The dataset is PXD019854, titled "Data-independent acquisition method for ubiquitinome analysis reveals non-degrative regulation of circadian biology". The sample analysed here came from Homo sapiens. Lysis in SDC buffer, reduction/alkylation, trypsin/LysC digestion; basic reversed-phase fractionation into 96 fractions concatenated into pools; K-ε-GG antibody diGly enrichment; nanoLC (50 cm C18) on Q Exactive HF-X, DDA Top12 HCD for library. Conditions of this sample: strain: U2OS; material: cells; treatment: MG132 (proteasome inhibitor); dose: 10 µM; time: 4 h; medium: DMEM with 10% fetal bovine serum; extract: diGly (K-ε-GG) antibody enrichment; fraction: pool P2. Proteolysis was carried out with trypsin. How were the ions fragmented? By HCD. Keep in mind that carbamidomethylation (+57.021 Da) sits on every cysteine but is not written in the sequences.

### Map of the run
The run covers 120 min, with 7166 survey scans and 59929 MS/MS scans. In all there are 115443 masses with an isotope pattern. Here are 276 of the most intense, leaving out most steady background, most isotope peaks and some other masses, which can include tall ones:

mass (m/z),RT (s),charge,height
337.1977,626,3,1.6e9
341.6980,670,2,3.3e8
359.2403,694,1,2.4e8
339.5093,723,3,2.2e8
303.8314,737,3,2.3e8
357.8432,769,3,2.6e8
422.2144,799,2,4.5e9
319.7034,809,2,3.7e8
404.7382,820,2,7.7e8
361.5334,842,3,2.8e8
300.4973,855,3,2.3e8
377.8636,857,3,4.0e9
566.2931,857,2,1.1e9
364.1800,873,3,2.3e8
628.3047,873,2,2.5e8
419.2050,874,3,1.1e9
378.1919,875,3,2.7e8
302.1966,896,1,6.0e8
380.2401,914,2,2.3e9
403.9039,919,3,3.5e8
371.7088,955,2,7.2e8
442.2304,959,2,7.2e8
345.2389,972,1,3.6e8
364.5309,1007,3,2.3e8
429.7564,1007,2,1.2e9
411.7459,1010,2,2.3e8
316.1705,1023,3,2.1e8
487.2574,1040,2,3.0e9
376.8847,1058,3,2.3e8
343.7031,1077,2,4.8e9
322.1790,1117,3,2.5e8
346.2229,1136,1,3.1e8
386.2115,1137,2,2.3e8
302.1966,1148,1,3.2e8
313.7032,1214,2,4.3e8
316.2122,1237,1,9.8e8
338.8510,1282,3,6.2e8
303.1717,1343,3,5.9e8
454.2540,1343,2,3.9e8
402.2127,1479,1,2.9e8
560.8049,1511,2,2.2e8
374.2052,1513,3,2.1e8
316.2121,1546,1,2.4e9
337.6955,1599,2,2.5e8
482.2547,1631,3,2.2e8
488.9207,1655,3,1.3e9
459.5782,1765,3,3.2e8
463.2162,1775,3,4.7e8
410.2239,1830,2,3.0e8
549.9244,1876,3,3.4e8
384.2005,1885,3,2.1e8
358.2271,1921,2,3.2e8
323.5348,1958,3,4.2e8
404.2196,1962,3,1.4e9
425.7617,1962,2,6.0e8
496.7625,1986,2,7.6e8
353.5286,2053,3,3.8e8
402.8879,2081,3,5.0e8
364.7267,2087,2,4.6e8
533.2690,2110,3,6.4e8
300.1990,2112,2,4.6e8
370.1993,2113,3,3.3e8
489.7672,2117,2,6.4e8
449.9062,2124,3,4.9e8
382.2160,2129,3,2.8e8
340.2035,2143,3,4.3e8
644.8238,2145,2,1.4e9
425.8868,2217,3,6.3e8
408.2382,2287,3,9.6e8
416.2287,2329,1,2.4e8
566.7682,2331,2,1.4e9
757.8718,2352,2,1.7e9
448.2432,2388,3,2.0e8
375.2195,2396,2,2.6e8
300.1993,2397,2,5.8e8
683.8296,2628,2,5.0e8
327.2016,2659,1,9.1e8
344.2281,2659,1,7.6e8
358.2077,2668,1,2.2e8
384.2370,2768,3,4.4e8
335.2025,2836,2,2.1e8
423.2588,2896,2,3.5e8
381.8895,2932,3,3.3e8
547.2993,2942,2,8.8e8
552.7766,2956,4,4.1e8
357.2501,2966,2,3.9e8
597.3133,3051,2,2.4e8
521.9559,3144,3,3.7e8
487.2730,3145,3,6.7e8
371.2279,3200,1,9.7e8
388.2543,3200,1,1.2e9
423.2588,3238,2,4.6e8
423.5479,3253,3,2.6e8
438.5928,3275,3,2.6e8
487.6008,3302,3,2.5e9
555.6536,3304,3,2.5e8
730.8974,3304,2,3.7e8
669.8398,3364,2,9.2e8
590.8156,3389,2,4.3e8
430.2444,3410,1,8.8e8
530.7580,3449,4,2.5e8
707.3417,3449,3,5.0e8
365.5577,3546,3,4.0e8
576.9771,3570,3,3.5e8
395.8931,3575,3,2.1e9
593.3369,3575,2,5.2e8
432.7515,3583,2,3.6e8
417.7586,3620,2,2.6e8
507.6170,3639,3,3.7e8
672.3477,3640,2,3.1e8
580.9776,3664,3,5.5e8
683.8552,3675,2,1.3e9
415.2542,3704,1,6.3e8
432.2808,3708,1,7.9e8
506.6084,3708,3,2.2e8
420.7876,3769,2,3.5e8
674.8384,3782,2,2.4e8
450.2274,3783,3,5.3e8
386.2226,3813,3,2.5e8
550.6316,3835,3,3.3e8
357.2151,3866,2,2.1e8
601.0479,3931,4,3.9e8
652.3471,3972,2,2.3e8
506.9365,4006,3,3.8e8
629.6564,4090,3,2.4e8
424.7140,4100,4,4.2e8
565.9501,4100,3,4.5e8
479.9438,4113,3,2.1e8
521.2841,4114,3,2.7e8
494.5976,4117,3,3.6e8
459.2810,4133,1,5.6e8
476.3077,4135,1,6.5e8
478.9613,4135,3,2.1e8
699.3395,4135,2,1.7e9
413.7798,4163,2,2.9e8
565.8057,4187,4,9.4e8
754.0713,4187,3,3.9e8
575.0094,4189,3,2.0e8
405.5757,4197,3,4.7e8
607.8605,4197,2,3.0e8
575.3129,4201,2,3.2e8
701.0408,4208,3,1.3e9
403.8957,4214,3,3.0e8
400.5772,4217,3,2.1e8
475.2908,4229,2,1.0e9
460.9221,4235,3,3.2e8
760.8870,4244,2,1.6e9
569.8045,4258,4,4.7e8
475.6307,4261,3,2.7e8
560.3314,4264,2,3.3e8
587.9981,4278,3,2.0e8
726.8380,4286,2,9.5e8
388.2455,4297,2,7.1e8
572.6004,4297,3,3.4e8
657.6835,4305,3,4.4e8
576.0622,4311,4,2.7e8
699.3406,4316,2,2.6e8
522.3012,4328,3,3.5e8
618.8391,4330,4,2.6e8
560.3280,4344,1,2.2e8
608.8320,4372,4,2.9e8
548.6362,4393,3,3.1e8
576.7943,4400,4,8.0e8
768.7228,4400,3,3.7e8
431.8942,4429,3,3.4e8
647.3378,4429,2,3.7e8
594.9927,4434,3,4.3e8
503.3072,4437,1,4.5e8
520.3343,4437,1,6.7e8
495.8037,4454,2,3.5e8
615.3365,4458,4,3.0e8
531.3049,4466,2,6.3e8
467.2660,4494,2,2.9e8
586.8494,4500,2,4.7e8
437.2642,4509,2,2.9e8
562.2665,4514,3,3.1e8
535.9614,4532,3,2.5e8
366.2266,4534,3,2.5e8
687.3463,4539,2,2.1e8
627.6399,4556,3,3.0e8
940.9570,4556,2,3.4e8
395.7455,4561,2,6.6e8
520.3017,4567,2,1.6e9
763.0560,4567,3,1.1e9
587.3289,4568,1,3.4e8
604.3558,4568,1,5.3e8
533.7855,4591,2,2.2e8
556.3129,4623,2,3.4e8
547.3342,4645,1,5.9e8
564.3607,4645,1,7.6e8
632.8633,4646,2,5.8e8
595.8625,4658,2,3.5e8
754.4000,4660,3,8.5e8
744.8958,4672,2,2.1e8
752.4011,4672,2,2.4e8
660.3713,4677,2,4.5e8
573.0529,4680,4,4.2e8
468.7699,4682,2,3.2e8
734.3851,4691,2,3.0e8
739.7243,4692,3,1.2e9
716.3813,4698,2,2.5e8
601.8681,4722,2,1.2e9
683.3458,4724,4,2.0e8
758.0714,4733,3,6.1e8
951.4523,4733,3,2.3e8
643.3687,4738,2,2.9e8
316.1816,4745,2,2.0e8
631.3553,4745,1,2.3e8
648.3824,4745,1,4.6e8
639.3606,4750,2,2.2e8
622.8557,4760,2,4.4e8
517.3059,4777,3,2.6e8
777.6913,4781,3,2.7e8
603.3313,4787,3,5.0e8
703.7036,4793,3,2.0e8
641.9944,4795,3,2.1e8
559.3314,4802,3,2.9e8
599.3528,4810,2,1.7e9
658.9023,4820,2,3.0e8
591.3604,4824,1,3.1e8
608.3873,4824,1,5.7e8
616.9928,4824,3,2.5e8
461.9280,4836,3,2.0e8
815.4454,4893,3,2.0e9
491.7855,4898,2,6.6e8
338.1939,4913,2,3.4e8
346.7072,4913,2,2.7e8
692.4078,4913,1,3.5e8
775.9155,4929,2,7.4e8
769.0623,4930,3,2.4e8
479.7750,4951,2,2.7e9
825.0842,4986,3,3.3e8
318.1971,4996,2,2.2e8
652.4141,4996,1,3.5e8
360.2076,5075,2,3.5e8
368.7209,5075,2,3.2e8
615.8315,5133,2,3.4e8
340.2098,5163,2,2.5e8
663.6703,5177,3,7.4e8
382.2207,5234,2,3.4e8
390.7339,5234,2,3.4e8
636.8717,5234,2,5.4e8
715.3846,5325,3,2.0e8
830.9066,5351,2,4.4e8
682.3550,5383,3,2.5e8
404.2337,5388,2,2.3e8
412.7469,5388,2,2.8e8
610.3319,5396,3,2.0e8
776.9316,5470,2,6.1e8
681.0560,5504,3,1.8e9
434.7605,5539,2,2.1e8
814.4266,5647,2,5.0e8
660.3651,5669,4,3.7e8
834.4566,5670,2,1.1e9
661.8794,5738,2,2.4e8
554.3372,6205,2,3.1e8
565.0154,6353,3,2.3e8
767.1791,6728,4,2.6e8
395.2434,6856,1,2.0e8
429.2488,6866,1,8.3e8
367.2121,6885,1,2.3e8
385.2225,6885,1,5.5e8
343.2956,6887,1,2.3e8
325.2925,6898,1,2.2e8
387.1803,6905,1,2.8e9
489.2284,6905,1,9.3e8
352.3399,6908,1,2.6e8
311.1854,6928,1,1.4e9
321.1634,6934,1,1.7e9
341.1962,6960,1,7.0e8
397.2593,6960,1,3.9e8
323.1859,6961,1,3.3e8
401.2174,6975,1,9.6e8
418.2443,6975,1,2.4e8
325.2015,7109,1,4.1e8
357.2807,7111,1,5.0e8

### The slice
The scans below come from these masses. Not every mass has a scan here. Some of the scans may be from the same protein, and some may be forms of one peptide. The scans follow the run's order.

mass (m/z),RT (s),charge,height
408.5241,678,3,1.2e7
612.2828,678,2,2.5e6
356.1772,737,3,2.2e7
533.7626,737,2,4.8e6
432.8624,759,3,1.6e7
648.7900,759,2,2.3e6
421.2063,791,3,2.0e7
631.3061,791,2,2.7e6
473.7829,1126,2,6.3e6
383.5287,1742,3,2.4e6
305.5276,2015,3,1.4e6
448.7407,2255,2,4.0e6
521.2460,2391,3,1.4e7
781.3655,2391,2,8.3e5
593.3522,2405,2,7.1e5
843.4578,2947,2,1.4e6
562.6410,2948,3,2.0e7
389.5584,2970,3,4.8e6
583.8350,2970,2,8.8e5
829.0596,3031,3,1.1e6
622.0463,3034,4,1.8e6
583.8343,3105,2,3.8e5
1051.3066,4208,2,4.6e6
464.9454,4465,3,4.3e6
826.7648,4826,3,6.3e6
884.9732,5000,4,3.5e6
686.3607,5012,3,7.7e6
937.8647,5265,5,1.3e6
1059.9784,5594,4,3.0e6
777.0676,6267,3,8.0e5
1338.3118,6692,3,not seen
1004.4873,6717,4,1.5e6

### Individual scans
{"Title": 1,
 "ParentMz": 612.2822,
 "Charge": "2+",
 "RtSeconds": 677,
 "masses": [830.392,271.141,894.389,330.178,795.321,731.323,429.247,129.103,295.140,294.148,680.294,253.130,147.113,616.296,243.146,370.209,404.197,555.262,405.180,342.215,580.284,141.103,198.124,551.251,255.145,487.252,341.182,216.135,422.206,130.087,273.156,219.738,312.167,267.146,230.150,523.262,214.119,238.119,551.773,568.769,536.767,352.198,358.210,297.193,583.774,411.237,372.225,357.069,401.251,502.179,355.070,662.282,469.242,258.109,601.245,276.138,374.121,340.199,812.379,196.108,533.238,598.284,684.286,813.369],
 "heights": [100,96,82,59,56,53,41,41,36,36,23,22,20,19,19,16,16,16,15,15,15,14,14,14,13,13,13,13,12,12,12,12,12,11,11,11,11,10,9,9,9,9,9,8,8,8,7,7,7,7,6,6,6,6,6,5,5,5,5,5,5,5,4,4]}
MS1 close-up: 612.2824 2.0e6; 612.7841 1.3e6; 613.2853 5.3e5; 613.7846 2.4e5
Explained peaks: 830.39 is y7-64, 894.39 is y7, 330.18 is b2, 795.32 is y6, 731.32 is y6-64, 429.25 is b3, 129.10 is y1-18, 294.15 is y2, 680.29 is y5, 147.11 is y1, 616.30 is y5-64, 404.20 is y3-18, 405.18 is y3-17, 580.28 is precursor-64^2, 551.25 is y4, 487.25 is y4-64, 422.21 is y3, 130.09 is y1-17, 312.17 is b2-18, 230.15 is y2-64, 568.77 is y8^2, 536.77 is y8-64^2, 358.21 is y3-64, 411.24 is b3-18, 401.25 is a3, 502.18 is int DEEQ, 662.28 is y5-18, 276.14 is y2-18, 374.12 is int DEE, 533.24 is y4-18
What it could be:
* SK[GG]VDEEQM[Oxidation]K (99%)
Protein: X-ray repair cross-complementing protein 5 (XRCC5, P13010)

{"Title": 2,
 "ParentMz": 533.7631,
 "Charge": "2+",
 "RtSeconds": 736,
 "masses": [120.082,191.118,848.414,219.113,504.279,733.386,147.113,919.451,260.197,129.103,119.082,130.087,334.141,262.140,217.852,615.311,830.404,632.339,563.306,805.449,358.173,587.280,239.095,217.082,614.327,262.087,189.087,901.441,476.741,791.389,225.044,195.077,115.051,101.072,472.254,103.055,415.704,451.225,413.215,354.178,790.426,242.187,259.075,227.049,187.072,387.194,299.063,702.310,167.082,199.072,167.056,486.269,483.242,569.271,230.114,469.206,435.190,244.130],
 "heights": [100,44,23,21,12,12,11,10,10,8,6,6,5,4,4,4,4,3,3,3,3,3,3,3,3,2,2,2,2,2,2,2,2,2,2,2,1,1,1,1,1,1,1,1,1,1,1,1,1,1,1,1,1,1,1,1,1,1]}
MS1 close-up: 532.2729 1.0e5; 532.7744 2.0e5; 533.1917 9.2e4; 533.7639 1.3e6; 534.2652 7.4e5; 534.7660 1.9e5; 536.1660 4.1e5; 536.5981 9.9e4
Explained peaks: 120.08 is imm F, 191.12 is a2, 848.41 is y6, 219.11 is b2, 504.28 is y3, 733.39 is y5, 147.11 is y1, 919.45 is y7, 129.10 is y1-18, 130.09 is y1-17, 334.14 is b3, 262.14 is y2, 615.31 is y4-17, 830.40 is y6-18, 632.34 is y4, 358.17 is int K[GG]D, 587.28 is int DTQK[GG], 217.08 is int DT, 614.33 is y4-18, 189.09 is int DT-28, 901.44 is y7-18, 101.07 is imm Q, 472.25 is int TQK[GG], 415.70 is y6-18^2, 451.23 is y7-18^2, 187.07 is int AD, 199.07 is int DT-18, 486.27 is y3-18, 230.11 is int TQ, 435.19 is b4, 244.13 is y2-18
What it could be:
* FADTQK[GG]DK (99%)
Protein: CUGBP Elav-like family member 1 (CELF1, Q92879) (or a close relative)

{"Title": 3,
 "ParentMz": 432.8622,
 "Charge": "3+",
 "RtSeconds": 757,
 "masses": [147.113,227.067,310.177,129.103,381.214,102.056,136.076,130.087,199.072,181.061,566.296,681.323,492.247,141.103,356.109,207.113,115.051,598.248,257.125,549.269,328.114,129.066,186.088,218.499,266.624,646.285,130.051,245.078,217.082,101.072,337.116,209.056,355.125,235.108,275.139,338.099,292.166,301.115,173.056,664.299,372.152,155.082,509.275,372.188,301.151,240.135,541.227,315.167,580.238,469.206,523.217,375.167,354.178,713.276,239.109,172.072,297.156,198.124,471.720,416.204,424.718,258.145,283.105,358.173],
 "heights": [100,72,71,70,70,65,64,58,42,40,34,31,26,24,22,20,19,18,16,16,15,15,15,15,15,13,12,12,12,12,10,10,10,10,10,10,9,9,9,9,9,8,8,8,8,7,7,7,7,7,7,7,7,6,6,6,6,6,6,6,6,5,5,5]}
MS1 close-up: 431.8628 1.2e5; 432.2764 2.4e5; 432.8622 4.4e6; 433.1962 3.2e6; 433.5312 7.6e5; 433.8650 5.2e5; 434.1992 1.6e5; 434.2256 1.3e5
Explained peaks: 147.11 is y1, 227.07 is b2-18, 310.18 is y2, 129.10 is y1-18, 381.21 is y3, 102.06 is a1, 136.08 is imm Y, 130.09 is y1-17, 566.30 is y5, 681.32 is y6, 492.25 is y4-17, 356.11 is b3-18, 207.11 is int AY-28, 598.25 is b4-18, 257.13 is int GQA, 549.27 is y5-17, 186.09 is int GQ, 245.08 is b2, 217.08 is a2, 101.07 is imm Q, 235.11 is int AY, 275.14 is y5-17^2, 292.17 is y2-18, 301.12 is int DGQ, 173.06 is int DG, 664.30 is y6-17, 372.15 is int DGQA, 509.28 is y4, 372.19 is int EK[GG], 354.18 is int EK[GG]-18, 713.28 is b5-18, 358.17 is int K[GG]D
What it could be:
* EDEK[GG]DGQAYK (99%)
Protein: Protein PALS2 (PALS2, Q9NZW5)

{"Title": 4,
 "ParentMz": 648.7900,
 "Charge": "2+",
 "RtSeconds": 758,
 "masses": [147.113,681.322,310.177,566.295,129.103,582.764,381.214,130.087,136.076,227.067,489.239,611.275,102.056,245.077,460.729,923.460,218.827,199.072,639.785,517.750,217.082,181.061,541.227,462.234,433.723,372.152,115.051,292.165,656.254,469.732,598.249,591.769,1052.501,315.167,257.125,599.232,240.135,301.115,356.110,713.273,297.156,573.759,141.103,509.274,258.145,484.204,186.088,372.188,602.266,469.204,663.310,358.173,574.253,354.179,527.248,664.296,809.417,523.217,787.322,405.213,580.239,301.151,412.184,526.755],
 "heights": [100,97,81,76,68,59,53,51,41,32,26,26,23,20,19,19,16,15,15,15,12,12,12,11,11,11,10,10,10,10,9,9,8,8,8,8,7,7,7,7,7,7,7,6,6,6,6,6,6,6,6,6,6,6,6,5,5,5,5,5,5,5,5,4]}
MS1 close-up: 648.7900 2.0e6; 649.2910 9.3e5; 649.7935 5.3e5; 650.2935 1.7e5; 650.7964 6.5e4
The same neutral mass as scan 3, at another charge and at about the same time. The peaks in common include that scan's b2, y1, y2, y3, y4, y5 and y6.
Explained peaks: 147.11 is y1, 681.32 is y6, 310.18 is y2, 566.30 is y5, 129.10 is y1-18, 381.21 is y3, 130.09 is y1-17, 136.08 is imm Y, 227.07 is b2-18, 102.06 is a1, 245.08 is b2, 923.46 is y7, 639.79 is precursor-18^2, 517.75 is y8-18^2, 217.08 is a2, 462.23 is y7^2, 372.15 is int DGQA, 292.17 is y2-18, 598.25 is b4-18, 1052.50 is y8, 257.13 is int GQA, 599.23 is b4-17, 301.12 is int DGQ, 356.11 is b3-18, 713.27 is b5-18, 509.27 is y4, 186.09 is int GQ, 372.19 is int EK[GG], 663.31 is y6-18, 358.17 is int K[GG]D, 354.18 is int EK[GG]-18, 664.30 is y6-17, 526.76 is y8^2
What it could be:
* EDEK[GG]DGQAYK (99%)
Protein: Protein PALS2 (PALS2, Q9NZW5)

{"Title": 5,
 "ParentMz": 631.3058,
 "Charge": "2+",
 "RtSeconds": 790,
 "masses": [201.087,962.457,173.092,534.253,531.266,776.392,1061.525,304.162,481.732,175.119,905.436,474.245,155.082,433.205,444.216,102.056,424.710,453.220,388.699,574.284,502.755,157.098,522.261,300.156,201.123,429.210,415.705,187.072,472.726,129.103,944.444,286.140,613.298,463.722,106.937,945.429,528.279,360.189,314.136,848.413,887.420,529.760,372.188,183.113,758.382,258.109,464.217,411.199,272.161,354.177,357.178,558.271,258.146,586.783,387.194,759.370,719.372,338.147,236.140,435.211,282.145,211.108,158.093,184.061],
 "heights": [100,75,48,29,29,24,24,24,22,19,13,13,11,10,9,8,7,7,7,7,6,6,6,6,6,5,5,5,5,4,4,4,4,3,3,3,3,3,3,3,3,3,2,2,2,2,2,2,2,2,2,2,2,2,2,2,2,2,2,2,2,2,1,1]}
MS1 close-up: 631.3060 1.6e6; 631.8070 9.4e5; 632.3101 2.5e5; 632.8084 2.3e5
Explained peaks: 201.09 is b2, 962.46 is y7, 173.09 is a2, 534.25 is y4, 531.27 is y8^2, 776.39 is y5, 1061.53 is y8, 304.16 is y2, 481.73 is y7^2, 175.12 is y1, 905.44 is y6, 433.21 is y3, 444.22 is y6-18^2, 102.06 is imm E, 453.22 is y6^2, 388.70 is y5^2, 157.10 is int VG, 522.26 is y8-18^2, 300.16 is b3, 429.21 is int GEK[GG], 187.07 is int GE, 472.73 is y7-18^2, 129.10 is int VG-28, 944.44 is y7-18, 286.14 is int EVG, 945.43 is y7-17, 528.28 is int VGEK[GG], 887.42 is y6-18, 372.19 is int EK[GG], 758.38 is y5-18, 411.20 is int GEK[GG]-18, 272.16 is a3, 354.18 is int EK[GG]-18, 357.18 is b4, 586.78 is y9-18^2, 759.37 is y5-17, 282.15 is b3-18, 158.09 is y1-17
What it could be:
* AEVGEK[GG]TEER (99%)
Protein: Lamina-associated polypeptide 2, isoforms beta/gamma (TMPO, P42167)

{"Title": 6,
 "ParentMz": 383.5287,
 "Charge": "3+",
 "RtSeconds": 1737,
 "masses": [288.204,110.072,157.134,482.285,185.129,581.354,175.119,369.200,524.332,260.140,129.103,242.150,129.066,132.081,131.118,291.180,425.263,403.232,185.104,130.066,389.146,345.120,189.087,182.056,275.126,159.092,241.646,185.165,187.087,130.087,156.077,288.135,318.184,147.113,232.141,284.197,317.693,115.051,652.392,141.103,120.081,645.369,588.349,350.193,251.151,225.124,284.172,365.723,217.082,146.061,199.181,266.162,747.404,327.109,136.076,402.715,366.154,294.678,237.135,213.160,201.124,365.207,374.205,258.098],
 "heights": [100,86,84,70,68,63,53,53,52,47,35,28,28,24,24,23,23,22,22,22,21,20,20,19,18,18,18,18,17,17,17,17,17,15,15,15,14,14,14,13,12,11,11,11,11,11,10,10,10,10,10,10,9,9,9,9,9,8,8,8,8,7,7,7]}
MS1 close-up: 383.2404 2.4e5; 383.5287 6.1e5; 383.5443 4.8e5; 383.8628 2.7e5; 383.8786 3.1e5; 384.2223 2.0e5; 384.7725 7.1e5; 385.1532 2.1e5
Explained peaks: 288.20 is y2, 175.12 is y1, 260.14 is a2, 403.23 is y3, 159.09 is imm W, 288.14 is b2, 645.37 is y4
What it could be:
* TWSEK[GG]DLR (99%)
Protein: CUGBP Elav-like family member 1 (CELF1, Q92879)

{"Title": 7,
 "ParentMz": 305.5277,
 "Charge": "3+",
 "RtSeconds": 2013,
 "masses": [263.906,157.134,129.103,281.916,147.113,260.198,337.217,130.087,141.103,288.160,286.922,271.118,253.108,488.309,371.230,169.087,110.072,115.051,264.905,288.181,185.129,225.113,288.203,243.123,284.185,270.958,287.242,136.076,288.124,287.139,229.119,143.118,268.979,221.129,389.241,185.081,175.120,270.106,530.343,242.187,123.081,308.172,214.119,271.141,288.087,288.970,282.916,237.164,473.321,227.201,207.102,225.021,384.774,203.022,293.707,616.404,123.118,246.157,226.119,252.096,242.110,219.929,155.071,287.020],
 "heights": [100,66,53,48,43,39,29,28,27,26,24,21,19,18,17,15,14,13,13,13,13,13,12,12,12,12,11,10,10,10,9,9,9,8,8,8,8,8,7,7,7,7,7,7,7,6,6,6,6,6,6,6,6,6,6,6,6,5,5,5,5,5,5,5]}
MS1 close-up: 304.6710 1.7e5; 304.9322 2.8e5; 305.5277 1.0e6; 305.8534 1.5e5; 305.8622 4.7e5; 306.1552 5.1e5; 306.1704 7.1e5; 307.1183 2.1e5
Explained peaks: 129.10 is y1-18, 147.11 is y1, 260.20 is y2, 130.09 is y1-17, 488.31 is y4, 242.19 is y2-18, 616.40 is y5
What it could be:
* NALKDLLK (80%)
Protein: DNA-binding protein SATB1 (SATB1, Q01826), if the peptide is right

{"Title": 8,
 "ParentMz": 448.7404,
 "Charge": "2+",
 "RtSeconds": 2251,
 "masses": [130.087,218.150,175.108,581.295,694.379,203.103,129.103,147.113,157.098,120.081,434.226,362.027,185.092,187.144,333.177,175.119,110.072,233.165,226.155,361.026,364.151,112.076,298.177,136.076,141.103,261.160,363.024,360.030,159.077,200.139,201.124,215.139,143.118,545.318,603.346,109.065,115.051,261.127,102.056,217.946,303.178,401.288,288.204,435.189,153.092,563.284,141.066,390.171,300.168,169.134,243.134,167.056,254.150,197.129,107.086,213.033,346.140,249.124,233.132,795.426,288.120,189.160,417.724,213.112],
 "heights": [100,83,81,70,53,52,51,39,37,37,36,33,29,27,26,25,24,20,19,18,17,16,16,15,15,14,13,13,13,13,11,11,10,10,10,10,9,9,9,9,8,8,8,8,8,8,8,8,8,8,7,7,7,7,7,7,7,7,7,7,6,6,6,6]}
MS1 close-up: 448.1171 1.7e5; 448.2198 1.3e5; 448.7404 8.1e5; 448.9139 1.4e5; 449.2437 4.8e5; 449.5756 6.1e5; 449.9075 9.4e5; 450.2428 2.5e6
Explained peaks: 130.09 is y1-17, 218.15 is y2, 175.11 is a2, 581.30 is y5, 694.38 is y6, 203.10 is b2, 129.10 is y1-18, 147.11 is y1, 120.08 is imm F, 434.23 is y4, 185.09 is b2-18, 187.14 is int TI-28, 333.18 is y3, 233.17 is int IF-28, 364.15 is int FTD, 298.18 is b3-18, 261.16 is int IF, 200.14 is y2-18, 201.12 is y2-17, 215.14 is int TI, 435.19 is int FTDA, 563.28 is y5-18, 197.13 is int TI-18, 346.14 is int FTD-18, 249.12 is int FT, 795.43 is y7, 288.12 is int TDA
What it could be:
* TTIFTDAK (99%)
Protein: Elongin-B (ELOB, Q15370)

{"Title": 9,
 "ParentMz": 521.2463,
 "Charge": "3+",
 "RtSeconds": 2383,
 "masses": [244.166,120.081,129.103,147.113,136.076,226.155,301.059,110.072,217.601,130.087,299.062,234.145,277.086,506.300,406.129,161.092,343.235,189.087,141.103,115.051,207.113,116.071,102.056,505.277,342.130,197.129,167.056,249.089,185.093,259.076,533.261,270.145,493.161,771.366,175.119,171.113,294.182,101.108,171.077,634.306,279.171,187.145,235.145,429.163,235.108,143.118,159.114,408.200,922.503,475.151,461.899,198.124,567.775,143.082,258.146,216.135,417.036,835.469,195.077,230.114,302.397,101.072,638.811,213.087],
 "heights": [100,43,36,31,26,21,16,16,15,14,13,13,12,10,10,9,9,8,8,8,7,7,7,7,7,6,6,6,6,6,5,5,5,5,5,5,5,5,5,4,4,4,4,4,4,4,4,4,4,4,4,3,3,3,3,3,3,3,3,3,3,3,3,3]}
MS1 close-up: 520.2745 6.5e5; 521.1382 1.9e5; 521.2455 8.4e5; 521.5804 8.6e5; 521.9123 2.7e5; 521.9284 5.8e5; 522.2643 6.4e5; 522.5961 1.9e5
Explained peaks: 244.17 is y2, 120.08 is imm F, 129.10 is y1-18, 147.11 is y1, 136.08 is imm Y, 226.16 is y2-18, 130.09 is y1-17, 277.09 is b2, 506.30 is y4, 406.13 is b3, 343.24 is y3, 207.11 is int SF-28, 102.06 is imm E, 505.28 is int K[GG]YV, 342.13 is b3-64, 197.13 is int VP, 249.09 is a2, 259.08 is b2-18, 493.16 is b4, 101.11 is imm K, 429.16 is b4-64, 235.11 is int SF, 922.50 is y7, 475.15 is b4-18, 835.47 is y6, 213.09 is b2-64
What it could be:
* M[Oxidation]EESFSSK[GG]YVPK (99%)
Protein: Lamina-associated polypeptide 2, isoforms beta/gamma (TMPO, P42167)

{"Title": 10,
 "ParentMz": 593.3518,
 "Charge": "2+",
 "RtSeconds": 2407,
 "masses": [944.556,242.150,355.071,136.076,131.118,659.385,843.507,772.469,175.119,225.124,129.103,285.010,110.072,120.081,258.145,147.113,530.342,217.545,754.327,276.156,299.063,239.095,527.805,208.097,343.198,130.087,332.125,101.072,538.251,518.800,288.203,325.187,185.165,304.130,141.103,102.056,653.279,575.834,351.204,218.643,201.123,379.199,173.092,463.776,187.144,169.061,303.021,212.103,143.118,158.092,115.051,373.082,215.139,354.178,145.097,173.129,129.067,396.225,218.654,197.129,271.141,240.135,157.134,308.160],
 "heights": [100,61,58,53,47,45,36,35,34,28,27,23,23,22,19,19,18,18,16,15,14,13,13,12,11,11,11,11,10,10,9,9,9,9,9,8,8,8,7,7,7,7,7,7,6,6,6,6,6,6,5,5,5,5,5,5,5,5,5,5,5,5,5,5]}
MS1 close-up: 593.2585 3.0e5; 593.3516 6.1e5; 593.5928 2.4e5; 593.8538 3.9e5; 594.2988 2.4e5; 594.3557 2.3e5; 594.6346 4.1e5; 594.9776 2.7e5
Explained peaks: 944.56 is y7, 242.15 is b2, 659.39 is y4, 843.51 is y6, 772.47 is y5, 175.12 is y1, 225.12 is b2-17, 530.34 is y3, 527.81 is y8-18^2, 343.20 is b3, 101.07 is imm Q, 288.20 is y2, 325.19 is b3-18, 102.06 is imm E, 173.09 is int TA, 463.78 is y7-18^2, 158.09 is y1-17, 145.10 is int TA-28, 396.23 is b4-18
What it could be:
* LQTAIEK[GG]LR (99%)
Protein: Protein PALS2 (PALS2, Q9NZW5)

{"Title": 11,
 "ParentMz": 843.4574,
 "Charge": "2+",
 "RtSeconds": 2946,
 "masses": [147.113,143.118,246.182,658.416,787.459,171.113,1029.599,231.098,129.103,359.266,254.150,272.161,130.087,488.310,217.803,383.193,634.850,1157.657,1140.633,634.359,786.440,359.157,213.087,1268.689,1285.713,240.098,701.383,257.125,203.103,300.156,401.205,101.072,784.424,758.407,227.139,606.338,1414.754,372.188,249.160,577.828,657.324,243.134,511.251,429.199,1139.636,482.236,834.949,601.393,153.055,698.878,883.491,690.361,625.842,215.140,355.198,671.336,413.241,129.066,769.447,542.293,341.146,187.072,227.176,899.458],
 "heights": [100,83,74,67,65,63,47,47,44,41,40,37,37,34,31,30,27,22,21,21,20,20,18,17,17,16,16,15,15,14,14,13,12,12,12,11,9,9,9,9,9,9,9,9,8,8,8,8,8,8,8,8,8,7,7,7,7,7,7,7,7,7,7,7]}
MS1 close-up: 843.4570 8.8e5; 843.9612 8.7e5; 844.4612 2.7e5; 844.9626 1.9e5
Explained peaks: 147.11 is y1, 143.12 is a2, 246.18 is y2, 658.42 is y6, 787.46 is y7, 171.11 is b2, 1029.60 is y8, 231.10 is int TE, 129.10 is y1-18, 359.27 is y3, 254.15 is b3-18, 272.16 is b3, 130.09 is y1-17, 488.31 is y4, 383.19 is b4-18, 634.85 is y10-17^2, 1157.66 is y9, 1140.63 is y9-17, 634.36 is y10-18^2, 359.16 is int TEQ, 213.09 is int TE-18, 1268.69 is y10-17, 1285.71 is y10, 257.13 is int QQ, 203.10 is int TE-28, 300.16 is int EGL, 401.21 is b4, 101.07 is imm Q, 758.41 is y12^2, 1414.75 is y11, 372.19 is int K[GG]E, 657.32 is b6, 243.13 is int LE, 511.25 is b5-18, 429.20 is int EGLE, 1139.64 is y9-18, 834.95 is precursor-17^2, 601.39 is y5, 698.88 is y11-18^2, 215.14 is int IT, 413.24 is int GLEI, 769.45 is y7-18, 542.29 is int K[GG]EGL, 341.15 is int TEQ-18, 187.07 is int EG, 899.46 is b7
What it could be:
* GITEQQK[GG]EGLEIVK (99%)
Protein: X-ray repair cross-complementing protein 5 (XRCC5, P13010)

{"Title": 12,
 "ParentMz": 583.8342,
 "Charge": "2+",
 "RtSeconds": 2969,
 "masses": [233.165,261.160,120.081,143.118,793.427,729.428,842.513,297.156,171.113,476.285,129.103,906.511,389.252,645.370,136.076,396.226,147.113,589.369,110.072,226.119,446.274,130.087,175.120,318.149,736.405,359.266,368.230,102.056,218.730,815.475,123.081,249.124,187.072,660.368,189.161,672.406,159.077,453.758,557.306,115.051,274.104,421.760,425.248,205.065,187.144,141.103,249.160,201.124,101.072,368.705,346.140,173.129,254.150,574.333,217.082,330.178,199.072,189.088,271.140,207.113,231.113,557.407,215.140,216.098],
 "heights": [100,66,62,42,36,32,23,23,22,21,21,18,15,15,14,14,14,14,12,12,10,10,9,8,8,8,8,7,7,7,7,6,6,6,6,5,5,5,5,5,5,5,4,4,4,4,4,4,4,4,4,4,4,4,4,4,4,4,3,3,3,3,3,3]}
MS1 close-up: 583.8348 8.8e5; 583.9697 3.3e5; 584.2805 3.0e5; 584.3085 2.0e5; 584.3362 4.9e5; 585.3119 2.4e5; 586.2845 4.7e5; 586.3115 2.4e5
Explained peaks: 233.17 is a2, 261.16 is b2, 120.08 is imm F, 143.12 is int IG-28, 793.43 is y6, 729.43 is y6-64, 842.51 is y7-64, 171.11 is int IG, 476.29 is y3, 129.10 is y1-18, 906.51 is y7, 389.25 is y2, 147.11 is y1, 589.37 is y4, 130.09 is y1-17, 318.15 is int IGM[Oxidation], 736.41 is y5, 672.41 is y5-64, 453.76 is y7^2, 421.76 is y7-64^2, 205.07 is int GM[Oxidation], 201.12 is int IS, 368.71 is y5^2, 173.13 is int IS-28, 330.18 is int SK[GG]
What it could be:
* LFIGM[Oxidation]ISK[GG]K (99%)
Protein: CUGBP Elav-like family member 1 (CELF1, Q92879)

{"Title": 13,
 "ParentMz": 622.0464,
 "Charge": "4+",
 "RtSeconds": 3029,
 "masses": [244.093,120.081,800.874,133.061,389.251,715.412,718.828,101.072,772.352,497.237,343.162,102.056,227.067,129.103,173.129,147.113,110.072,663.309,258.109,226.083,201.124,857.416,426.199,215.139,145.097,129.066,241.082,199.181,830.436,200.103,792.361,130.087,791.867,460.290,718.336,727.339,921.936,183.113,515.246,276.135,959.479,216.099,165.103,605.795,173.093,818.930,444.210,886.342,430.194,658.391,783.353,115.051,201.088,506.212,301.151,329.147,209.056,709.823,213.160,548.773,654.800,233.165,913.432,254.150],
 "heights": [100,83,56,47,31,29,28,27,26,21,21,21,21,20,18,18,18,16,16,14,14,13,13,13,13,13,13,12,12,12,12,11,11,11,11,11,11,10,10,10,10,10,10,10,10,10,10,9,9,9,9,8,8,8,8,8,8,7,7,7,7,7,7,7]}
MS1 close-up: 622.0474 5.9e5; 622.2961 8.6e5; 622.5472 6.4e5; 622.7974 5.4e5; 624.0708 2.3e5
Explained peaks: 244.09 is b2, 120.08 is imm F, 800.87 is y13^2, 389.25 is y2, 715.41 is y6, 718.83 is y12-17^2, 101.07 is imm Q, 772.35 is b7, 497.24 is b5-18, 343.16 is b3, 102.06 is imm E, 227.07 is b2-17, 129.10 is y1-18, 173.13 is int VT-28, 147.11 is y1, 110.07 is imm H, 663.31 is y11^2, 258.11 is int QE, 226.08 is b2-18, 201.12 is int VT, 857.42 is y14^2, 426.20 is b4-18, 145.10 is int TA-28, 830.44 is y7, 200.10 is int AQ, 792.36 is y13-17^2, 130.09 is y1-17, 791.87 is y13-18^2, 460.29 is y3, 718.34 is y12-18^2, 727.34 is y12^2, 921.94 is y15^2, 183.11 is int VT-18, 515.25 is b5, 276.14 is int FQ, 959.48 is y8, 216.10 is a2, 605.80 is y10^2, 173.09 is int TA, 444.21 is b4, 430.19 is int TAQE, 658.39 is y5, 301.15 is int TAQ, 329.15 is int AQE, 548.77 is y9^2, 654.80 is y11-17^2
What it could be:
* DQVTAQEIFQDNHEDGPTAK[GG]K (99%)
Protein: X-ray repair cross-complementing protein 5 (XRCC5, P13010)

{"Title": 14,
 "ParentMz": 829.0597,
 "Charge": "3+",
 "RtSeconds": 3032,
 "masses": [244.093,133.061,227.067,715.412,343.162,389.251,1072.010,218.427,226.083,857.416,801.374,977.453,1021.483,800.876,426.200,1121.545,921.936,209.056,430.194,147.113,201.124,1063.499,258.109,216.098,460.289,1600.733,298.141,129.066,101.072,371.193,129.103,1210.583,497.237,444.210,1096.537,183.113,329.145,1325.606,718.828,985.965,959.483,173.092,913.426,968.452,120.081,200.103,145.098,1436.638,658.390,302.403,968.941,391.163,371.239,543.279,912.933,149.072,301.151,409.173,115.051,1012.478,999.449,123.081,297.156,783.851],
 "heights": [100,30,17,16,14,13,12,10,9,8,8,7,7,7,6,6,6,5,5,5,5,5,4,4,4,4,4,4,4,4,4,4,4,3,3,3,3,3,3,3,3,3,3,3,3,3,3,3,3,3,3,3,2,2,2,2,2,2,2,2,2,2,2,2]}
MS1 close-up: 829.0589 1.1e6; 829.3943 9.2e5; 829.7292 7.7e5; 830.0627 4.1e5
Same neutral mass as scan 13, in a different charge state and at about the same time. Shared peaks include scan 13's y2, y3, y5, y6, y8, y13^2, y14^2 and y15^2.
Explained peaks: 244.09 is b2, 227.07 is b2-17, 715.41 is y6, 343.16 is b3, 389.25 is y2, 1072.01 is y18^2, 226.08 is b2-18, 857.42 is y14^2, 801.37 is y13^2+i, 977.45 is y16-17^2, 1021.48 is y17^2, 800.88 is y13^2, 426.20 is b4-18, 1121.55 is y19^2, 921.94 is y15^2, 430.19 is int TAQE, 147.11 is y1, 201.12 is int VT, 1063.50 is y18-17^2, 258.11 is int QE, 216.10 is a2, 460.29 is y3, 1600.73 is y13, 101.07 is imm Q, 371.19 is int QEI, 129.10 is y1-18, 1210.58 is y10, 497.24 is b5-18, 444.21 is b4, 1096.54 is y9, 183.11 is int VT-18, 329.15 is int AQE, 1325.61 is y11, 718.83 is y12-17^2, 985.97 is y16^2, 959.48 is y8, 173.09 is int TA, 913.43 is y15-17^2, 120.08 is imm F, 200.10 is int AQ, 145.10 is int TA-28, 1436.64 is y12-17, 658.39 is y5, 391.16 is int FQD, 371.24 is y2-18, 912.93 is y15-18^2, 301.15 is int TAQ, 1012.48 is y17-18^2
What it could be:
* DQVTAQEIFQDNHEDGPTAK[GG]K (99%)
Protein: X-ray repair cross-complementing protein 5 (XRCC5, P13010)

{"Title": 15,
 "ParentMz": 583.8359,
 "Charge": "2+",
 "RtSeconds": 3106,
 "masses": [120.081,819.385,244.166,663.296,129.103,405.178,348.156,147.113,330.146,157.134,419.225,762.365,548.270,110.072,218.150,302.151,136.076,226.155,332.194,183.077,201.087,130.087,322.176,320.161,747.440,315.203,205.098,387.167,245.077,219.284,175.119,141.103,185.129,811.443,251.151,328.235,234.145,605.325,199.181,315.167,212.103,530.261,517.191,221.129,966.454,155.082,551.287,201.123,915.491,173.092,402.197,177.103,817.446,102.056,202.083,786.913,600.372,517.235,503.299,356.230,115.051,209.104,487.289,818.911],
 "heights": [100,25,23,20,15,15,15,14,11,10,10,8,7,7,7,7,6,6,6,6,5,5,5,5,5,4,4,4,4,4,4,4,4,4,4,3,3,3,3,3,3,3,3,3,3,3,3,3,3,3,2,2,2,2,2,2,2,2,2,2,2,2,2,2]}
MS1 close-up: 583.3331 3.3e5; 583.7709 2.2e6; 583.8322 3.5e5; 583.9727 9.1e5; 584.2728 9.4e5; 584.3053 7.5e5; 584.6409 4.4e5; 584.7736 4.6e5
Explained peaks: 120.08 is imm F, 129.10 is y1-18, 405.18 is int GM[Oxidation]IS, 147.11 is y1, 130.09 is y1-17, 747.44 is y7-64, 811.44 is y7, 328.24 is a2, 234.15 is y2, 551.29 is y5, 600.37 is y6-64, 503.30 is b3, 356.23 is b2, 487.29 is y5-64
What it could be:
* K[GG]LFIGM[Oxidation]ISK (99%)
Protein: CUGBP Elav-like family member 1 (CELF1, Q92879)

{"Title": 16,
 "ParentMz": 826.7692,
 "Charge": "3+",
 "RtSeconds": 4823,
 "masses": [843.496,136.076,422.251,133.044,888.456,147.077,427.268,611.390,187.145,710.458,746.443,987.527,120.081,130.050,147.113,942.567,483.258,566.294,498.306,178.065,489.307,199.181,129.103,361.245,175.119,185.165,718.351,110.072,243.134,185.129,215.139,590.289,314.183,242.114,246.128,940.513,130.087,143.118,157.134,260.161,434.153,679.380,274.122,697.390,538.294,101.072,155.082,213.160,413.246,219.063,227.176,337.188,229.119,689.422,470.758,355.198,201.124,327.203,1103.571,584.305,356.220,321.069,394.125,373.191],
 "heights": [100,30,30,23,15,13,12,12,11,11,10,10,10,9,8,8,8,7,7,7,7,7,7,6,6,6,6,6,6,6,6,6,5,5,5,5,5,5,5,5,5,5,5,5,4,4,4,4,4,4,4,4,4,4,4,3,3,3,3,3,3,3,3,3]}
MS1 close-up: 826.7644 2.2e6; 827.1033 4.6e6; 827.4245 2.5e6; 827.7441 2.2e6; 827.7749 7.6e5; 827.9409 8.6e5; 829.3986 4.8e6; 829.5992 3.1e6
Explained peaks: 843.50 is y8, 136.08 is imm Y, 422.25 is y8^2, 133.04 is imm C(cam), 427.27 is b3, 611.39 is b5, 187.15 is int TL-28, 710.46 is b6, 746.44 is y7, 147.11 is y1, 942.57 is y9, 483.26 is int PGSIQ, 498.31 is b4, 489.31 is y4, 129.10 is y1-18, 361.25 is y3, 185.17 is int LV-28, 185.13 is b2, 215.14 is int TL, 314.18 is int AK[GG], 242.11 is int PGS, 246.13 is int CL-28, 940.51 is b8, 130.09 is y1-17, 157.13 is a2, 434.15 is int CCL, 274.12 is int CL, 101.07 is imm Q, 155.08 is int PG, 213.16 is int LV, 413.25 is b7^2, 689.42 is y6, 470.76 is b8^2, 355.20 is int PGSI, 201.12 is int SI, 1103.57 is b9, 584.31 is int PGSIQT, 321.07 is int CC, 394.13 is int DDY, 373.19 is int CLV
What it could be:
* LAK[GG]ALVDDYCCLVPGSIQTLK (90%)
Protein: Integrator complex subunit 15 (INTS15, Q96N11)
Another precursor seems to contribute: LLGDASVSFTENCVVGIQANTER [z=3] - 175.12 is y1, 227.18 is b2, 590.29 is y5, 718.35 is y6, 888.46 is y8, 987.53 is y9

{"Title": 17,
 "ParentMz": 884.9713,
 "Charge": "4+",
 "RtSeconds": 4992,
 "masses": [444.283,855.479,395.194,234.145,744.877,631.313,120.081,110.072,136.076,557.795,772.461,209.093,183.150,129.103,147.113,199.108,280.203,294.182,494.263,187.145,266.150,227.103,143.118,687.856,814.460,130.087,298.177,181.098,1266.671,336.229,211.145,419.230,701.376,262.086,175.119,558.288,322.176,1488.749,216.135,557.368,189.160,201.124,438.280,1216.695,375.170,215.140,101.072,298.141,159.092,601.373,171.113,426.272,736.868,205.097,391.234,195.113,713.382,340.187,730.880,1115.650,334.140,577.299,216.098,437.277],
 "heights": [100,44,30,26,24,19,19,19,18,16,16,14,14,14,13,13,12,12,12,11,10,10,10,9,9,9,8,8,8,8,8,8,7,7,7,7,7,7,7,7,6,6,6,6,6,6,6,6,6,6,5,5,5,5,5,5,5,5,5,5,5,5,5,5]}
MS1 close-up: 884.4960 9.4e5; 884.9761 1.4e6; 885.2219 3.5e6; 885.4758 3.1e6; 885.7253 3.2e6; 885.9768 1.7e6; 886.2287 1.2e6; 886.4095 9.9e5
Explained peaks: 444.28 is y4, 855.48 is y15^2, 395.19 is int PPAE, 234.15 is y2, 110.07 is imm H, 772.46 is y7, 209.09 is b2-18, 183.15 is int PL-28, 129.10 is y1-18, 147.11 is y1, 199.11 is a2, 494.26 is int PPAEV, 266.15 is int PPA, 227.10 is b2, 130.09 is y1-17, 298.18 is int PLS, 211.15 is int PL, 419.23 is b4-18, 701.38 is int PPIQQH, 262.09 is int NM[Oxidation], 322.18 is b3-18, 216.14 is y2-18, 557.37 is y5, 201.12 is int VT, 1216.70 is y10, 375.17 is int NM[Oxidation]L, 101.07 is imm Q, 298.14 is int PAE, 159.09 is imm W, 426.27 is y4-18, 195.11 is int PP, 340.19 is b3, 1115.65 is y9, 216.10 is int SQ
What it could be:
* EPLPPIQQHIWNM[Oxidation]LNPPAEVTTK[GG]SQIPLSK (90%)
Protein: X-ray repair cross-complementing protein 5 (XRCC5, P13010)

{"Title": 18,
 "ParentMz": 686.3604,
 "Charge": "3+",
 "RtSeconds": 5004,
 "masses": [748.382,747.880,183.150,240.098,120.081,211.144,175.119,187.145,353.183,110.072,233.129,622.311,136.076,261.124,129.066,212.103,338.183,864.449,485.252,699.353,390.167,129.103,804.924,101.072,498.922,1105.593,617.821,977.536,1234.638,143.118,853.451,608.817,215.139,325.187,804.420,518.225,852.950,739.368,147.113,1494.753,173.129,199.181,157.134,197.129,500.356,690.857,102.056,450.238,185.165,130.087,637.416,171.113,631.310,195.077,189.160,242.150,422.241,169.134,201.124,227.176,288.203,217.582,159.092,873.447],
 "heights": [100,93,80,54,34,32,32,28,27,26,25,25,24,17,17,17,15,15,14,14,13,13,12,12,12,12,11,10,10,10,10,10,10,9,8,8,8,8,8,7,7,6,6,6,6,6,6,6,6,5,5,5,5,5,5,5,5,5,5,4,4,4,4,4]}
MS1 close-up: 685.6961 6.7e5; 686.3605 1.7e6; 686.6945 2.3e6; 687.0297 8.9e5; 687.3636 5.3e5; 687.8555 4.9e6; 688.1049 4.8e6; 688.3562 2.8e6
Explained peaks: 748.38 is y10^2+i, 747.88 is y10^2, 183.15 is int LP-28, 240.10 is b2, 120.08 is imm F, 211.14 is int LP, 175.12 is y1, 353.18 is b3, 110.07 is imm H, 233.13 is int PY-28, 622.31 is y4, 136.08 is imm Y, 261.12 is int PY, 212.10 is a2, 338.18 is y2, 864.45 is y5, 485.25 is y3, 699.35 is y9^2, 390.17 is int PYE, 804.92 is y11^2+i, 101.07 is imm Q, 1105.59 is y7, 617.82 is y8^2, 977.54 is y6, 1234.64 is y8, 853.45 is y12^2+i, 608.82 is y8-18^2, 325.19 is a3, 804.42 is y11^2, 518.23 is int PYEQ, 852.95 is y12^2, 739.37 is y10-17^2, 1494.75 is y10, 102.06 is imm E, 450.24 is b4, 631.31 is int PYEQL, 242.15 is int QL, 422.24 is a4, 873.45 is int PYEQLK[GG]
What it could be:
* [Gln->pyro-Glu]-QQLPLPYEQLK[GG]HFYR (99%)
Protein: MAD2L1-binding protein (MAD2L1BP, Q15013)

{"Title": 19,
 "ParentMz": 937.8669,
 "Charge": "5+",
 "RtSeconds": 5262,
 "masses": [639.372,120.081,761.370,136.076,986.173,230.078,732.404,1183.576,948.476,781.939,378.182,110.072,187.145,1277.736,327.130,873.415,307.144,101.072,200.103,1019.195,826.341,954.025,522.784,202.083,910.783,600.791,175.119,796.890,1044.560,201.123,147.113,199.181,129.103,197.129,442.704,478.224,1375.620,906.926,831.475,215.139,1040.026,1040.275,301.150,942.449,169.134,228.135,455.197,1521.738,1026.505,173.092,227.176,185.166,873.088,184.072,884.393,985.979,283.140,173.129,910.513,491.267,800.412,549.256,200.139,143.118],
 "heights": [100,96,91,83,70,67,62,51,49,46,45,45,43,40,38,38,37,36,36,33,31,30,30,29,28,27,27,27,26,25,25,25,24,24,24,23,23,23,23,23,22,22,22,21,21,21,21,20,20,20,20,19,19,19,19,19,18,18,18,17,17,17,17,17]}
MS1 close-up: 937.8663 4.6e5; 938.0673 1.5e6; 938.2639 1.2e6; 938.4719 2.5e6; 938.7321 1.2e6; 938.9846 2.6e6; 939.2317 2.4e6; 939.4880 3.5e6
Explained peaks: -
What it could be: no peptide assigned

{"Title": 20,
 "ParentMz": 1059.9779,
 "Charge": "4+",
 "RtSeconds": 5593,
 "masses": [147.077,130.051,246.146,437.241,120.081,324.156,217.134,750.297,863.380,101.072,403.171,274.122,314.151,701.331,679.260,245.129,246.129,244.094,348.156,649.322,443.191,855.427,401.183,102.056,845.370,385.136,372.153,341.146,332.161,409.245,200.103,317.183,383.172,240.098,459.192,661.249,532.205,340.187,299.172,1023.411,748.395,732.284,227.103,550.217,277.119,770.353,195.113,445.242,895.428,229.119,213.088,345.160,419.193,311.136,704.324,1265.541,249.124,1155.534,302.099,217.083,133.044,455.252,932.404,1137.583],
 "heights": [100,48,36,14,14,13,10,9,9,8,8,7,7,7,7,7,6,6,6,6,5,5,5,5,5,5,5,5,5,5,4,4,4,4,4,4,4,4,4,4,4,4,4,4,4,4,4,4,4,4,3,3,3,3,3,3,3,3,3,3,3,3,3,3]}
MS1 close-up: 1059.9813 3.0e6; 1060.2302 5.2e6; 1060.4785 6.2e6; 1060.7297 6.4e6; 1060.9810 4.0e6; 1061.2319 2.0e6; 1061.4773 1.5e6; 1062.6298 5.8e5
Explained peaks: 147.08 is y1, 130.05 is y1-17, 246.15 is y2, 437.24 is int PPEL, 120.08 is imm F, 324.16 is int PPE, 217.13 is int PF-28, 750.30 is b7, 863.38 is b8, 101.07 is imm Q, 274.12 is int LC, 314.15 is int PFS-18, 701.33 is int PDVM[Oxidation]K[GG], 679.26 is b6, 245.13 is int PF, 246.13 is int LC-28, 244.09 is int QD, 348.16 is int FEA, 649.32 is int PPELPD, 443.19 is int ANEQ, 102.06 is imm E, 845.37 is b8-18, 385.14 is b4-18, 372.15 is int NEQ, 341.15 is int PQD, 332.16 is int PFS, 200.10 is int QA, 317.18 is y3, 459.19 is int PDVM[Oxidation], 661.25 is b6-18, 532.21 is b5-18, 340.19 is int IEP, 299.17 is y3-18, 1023.41 is b9, 732.28 is b7-18, 227.10 is int EP, 550.22 is b5, 277.12 is int FE, 195.11 is int PP, 445.24 is y4, 229.12 is y2-17, 213.09 is int PD, 345.16 is int ALC, 419.19 is int PFSS, 1265.54 is b11, 249.12 is int TF, 302.10 is b3, 217.08 is int DT, 133.04 is imm C(cam)
What it could be:
* ADDTFEALCIEPFSSPPELPDVM[Oxidation]K[GG]PQDSGSSANEQAVQ (90%)
Protein: Elongin-B (ELOB, Q15370)

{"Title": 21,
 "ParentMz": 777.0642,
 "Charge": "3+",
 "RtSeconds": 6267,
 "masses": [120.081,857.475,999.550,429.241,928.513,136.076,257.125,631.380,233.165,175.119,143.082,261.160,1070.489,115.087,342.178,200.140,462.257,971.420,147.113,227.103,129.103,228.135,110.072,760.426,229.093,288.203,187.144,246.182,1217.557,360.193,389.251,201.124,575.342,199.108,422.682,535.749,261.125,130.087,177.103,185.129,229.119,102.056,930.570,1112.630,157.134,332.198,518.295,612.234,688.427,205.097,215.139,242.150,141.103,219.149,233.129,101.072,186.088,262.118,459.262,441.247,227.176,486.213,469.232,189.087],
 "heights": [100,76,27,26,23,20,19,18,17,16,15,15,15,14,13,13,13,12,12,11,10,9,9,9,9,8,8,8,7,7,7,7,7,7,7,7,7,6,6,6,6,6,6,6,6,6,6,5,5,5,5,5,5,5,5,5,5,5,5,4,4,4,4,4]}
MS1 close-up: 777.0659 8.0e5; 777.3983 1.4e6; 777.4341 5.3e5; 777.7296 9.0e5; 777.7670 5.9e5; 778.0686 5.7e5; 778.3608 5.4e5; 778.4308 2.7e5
Explained peaks: 120.08 is imm F, 857.48 is y7, 999.55 is y9, 429.24 is y7^2, 928.51 is y8, 136.08 is imm Y, 631.38 is y5, 233.17 is int FI-28, 175.12 is y1, 143.08 is int AA, 261.16 is int FI, 1070.49 is b9, 115.09 is int AA-28, 971.42 is b8, 227.10 is int PE, 760.43 is y6, 288.20 is y2, 187.14 is int TL-28, 1217.56 is b10, 360.19 is int PYV, 389.25 is y3, 199.11 is int PE-28, 261.13 is int PY, 185.13 is int IA, 102.06 is imm E, 1112.63 is y10, 157.13 is int IA-28, 332.20 is int FIA, 518.30 is y4, 612.23 is b5, 215.14 is int TL, 233.13 is int PY-28, 459.26 is int PYVV, 469.23 is int PELE, 189.09 is b2
What it could be:
* TSEFM[Oxidation]PYVVFIAAPELETLR (99%)
Protein: Protein PALS2 (PALS2, Q9NZW5)

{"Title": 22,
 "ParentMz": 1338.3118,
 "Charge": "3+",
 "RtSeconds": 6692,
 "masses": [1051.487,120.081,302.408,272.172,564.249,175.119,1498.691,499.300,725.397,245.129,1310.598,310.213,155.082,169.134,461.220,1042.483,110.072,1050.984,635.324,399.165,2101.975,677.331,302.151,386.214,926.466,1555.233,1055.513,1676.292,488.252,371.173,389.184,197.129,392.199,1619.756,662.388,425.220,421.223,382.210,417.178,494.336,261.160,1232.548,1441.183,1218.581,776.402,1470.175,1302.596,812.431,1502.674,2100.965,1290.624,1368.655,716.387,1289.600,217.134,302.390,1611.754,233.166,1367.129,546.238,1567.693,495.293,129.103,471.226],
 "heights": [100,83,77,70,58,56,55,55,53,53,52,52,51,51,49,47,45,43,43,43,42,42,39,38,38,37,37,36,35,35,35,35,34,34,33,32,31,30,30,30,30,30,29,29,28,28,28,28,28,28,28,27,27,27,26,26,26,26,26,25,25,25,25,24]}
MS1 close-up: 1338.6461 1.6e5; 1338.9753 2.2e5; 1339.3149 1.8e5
Explained peaks: 1051.49 is y18^2+i, 120.08 is imm F, 272.17 is y2, 175.12 is y1, 499.30 is y4, 725.40 is y6, 1310.60 is y23^2, 1042.48 is y18-17^2, 110.07 is imm H, 1050.98 is y18^2, 2101.98 is y18+i, 302.15 is int GPF, 386.21 is y3, 926.47 is y8, 1055.51 is y9, 392.20 is int PFF, 417.18 is int DGPF, 1232.55 is y21^2, 1218.58 is y10, 776.40 is b7, 812.43 is y7, 2100.97 is y18, 1289.60 is y11, 1367.13 is y24^2
What it could be:
* VDGPFFLEIDFIGVFTDPAHTEEFAYENSPELNPR (90%)
Protein: Complex I intermediate-associated protein 30, mitochondrial (NDUFAF1, Q9Y375)

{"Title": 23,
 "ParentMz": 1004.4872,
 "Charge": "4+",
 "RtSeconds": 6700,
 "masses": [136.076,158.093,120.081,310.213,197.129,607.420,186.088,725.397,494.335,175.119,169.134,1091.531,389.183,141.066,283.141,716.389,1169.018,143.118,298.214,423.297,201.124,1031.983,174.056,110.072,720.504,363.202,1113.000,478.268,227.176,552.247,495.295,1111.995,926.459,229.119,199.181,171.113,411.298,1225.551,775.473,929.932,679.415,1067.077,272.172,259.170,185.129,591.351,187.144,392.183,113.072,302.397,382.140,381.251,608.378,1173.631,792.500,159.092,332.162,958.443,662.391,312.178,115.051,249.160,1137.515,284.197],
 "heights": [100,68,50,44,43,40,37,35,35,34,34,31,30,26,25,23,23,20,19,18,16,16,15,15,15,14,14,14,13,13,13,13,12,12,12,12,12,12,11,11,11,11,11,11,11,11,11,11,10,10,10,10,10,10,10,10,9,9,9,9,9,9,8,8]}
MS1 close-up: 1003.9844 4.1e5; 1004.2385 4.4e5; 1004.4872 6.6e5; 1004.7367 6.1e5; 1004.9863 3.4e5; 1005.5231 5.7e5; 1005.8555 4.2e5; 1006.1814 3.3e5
Explained peaks: 136.08 is imm Y, 158.09 is y1-17, 120.08 is imm F, 725.40 is y6, 175.12 is y1, 110.07 is imm H, 363.20 is y6^2, 272.17 is y2
What it could be:
* VDGPFFLEIDFIGVFTDPAHTEEFAYENSPELNPR with an M+2 precursor (60%)
Protein: Complex I intermediate-associated protein 30, mitochondrial (NDUFAF1, Q9Y375), if the peptide is right

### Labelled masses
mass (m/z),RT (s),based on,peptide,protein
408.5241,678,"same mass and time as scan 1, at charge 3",SK[GG]VDEEQM[Oxidation]K,XRCC5
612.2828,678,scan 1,SK[GG]VDEEQM[Oxidation]K,XRCC5
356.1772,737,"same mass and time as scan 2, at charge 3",FADTQK[GG]DK,CELF1 (or a close relative)
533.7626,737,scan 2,FADTQK[GG]DK,CELF1 (or a close relative)
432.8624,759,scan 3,EDEK[GG]DGQAYK,PALS2
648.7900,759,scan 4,EDEK[GG]DGQAYK,PALS2
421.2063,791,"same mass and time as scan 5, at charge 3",AEVGEK[GG]TEER,TMPO
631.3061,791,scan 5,AEVGEK[GG]TEER,TMPO
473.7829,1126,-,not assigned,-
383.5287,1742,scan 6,TWSEK[GG]DLR,CELF1
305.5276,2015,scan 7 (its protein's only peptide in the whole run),NALKDLLK (uncertain),"SATB1, if the peptide is right (rests on one peptide)"
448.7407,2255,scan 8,TTIFTDAK,ELOB
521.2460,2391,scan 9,M[Oxidation]EESFSSK[GG]YVPK,TMPO
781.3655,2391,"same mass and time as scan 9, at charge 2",M[Oxidation]EESFSSK[GG]YVPK,TMPO
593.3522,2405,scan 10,LQTAIEK[GG]LR,PALS2
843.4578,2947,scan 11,GITEQQK[GG]EGLEIVK,XRCC5
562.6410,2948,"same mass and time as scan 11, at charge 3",GITEQQK[GG]EGLEIVK,XRCC5
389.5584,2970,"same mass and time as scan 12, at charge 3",LFIGM[Oxidation]ISK[GG]K,CELF1
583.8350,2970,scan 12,LFIGM[Oxidation]ISK[GG]K,CELF1
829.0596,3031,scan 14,DQVTAQEIFQDNHEDGPTAK[GG]K,XRCC5
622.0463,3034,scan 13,DQVTAQEIFQDNHEDGPTAK[GG]K,XRCC5
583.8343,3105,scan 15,K[GG]LFIGM[Oxidation]ISK,CELF1
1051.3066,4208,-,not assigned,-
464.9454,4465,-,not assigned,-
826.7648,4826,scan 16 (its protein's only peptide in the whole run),LAK[GG]ALVDDYCCLVPGSIQTLK,INTS15 (rests on one peptide)
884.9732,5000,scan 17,EPLPPIQQHIWNM[Oxidation]LNPPAEVTTK[GG]SQIPLSK,XRCC5
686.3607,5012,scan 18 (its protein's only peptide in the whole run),[Gln->pyro-Glu]-QQLPLPYEQLK[GG]HFYR,MAD2L1BP (rests on one peptide)
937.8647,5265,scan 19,not assigned,-
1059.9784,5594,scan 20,ADDTFEALCIEPFSSPPELPDVM[Oxidation]K[GG]PQDSGSSANEQAVQ,ELOB
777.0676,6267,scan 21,TSEFM[Oxidation]PYVVFIAAPELETLR,PALS2
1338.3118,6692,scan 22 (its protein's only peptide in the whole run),VDGPFFLEIDFIGVFTDPAHTEEFAYENSPELNPR,NDUFAF1 (rests on one peptide)
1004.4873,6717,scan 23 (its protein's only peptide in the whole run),VDGPFFLEIDFIGVFTDPAHTEEFAYENSPELNPR with an M+2 precursor (uncertain),"NDUFAF1, if the peptide is right (rests on one peptide)"

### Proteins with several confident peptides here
- Scans 1, 11, 13, 14 and 17: 4 peptides of X-ray repair cross-complementing protein 5 (XRCC5, P13010). These scans cover residues 196-209, 324-332, 503-532 and 546-566 of its 732 residues.
- Scans 2, 6, 12 and 15: 4 peptides of CUGBP Elav-like family member 1 (CELF1, Q92879). These scans cover residues 26-33, 109-118 and 185-192 of its 486 residues. 1 of the peptides could also come from a close relative.
- Scans 3, 4, 10 and 21: 3 peptides of Protein PALS2 (PALS2, Q9NZW5). These scans cover residues 379-388, 446-465 and 520-528 of its 540 residues.
- Scans 5 and 9: 2 peptides of Lamina-associated polypeptide 2, isoforms beta/gamma (TMPO, P42167). These scans cover residues 329-338 and 382-393 of its 454 residues.
- Scans 8 and 20: 2 peptides of Elongin-B (ELOB, Q15370). These scans cover residues 12-19 and 81-118 of its 118 residues.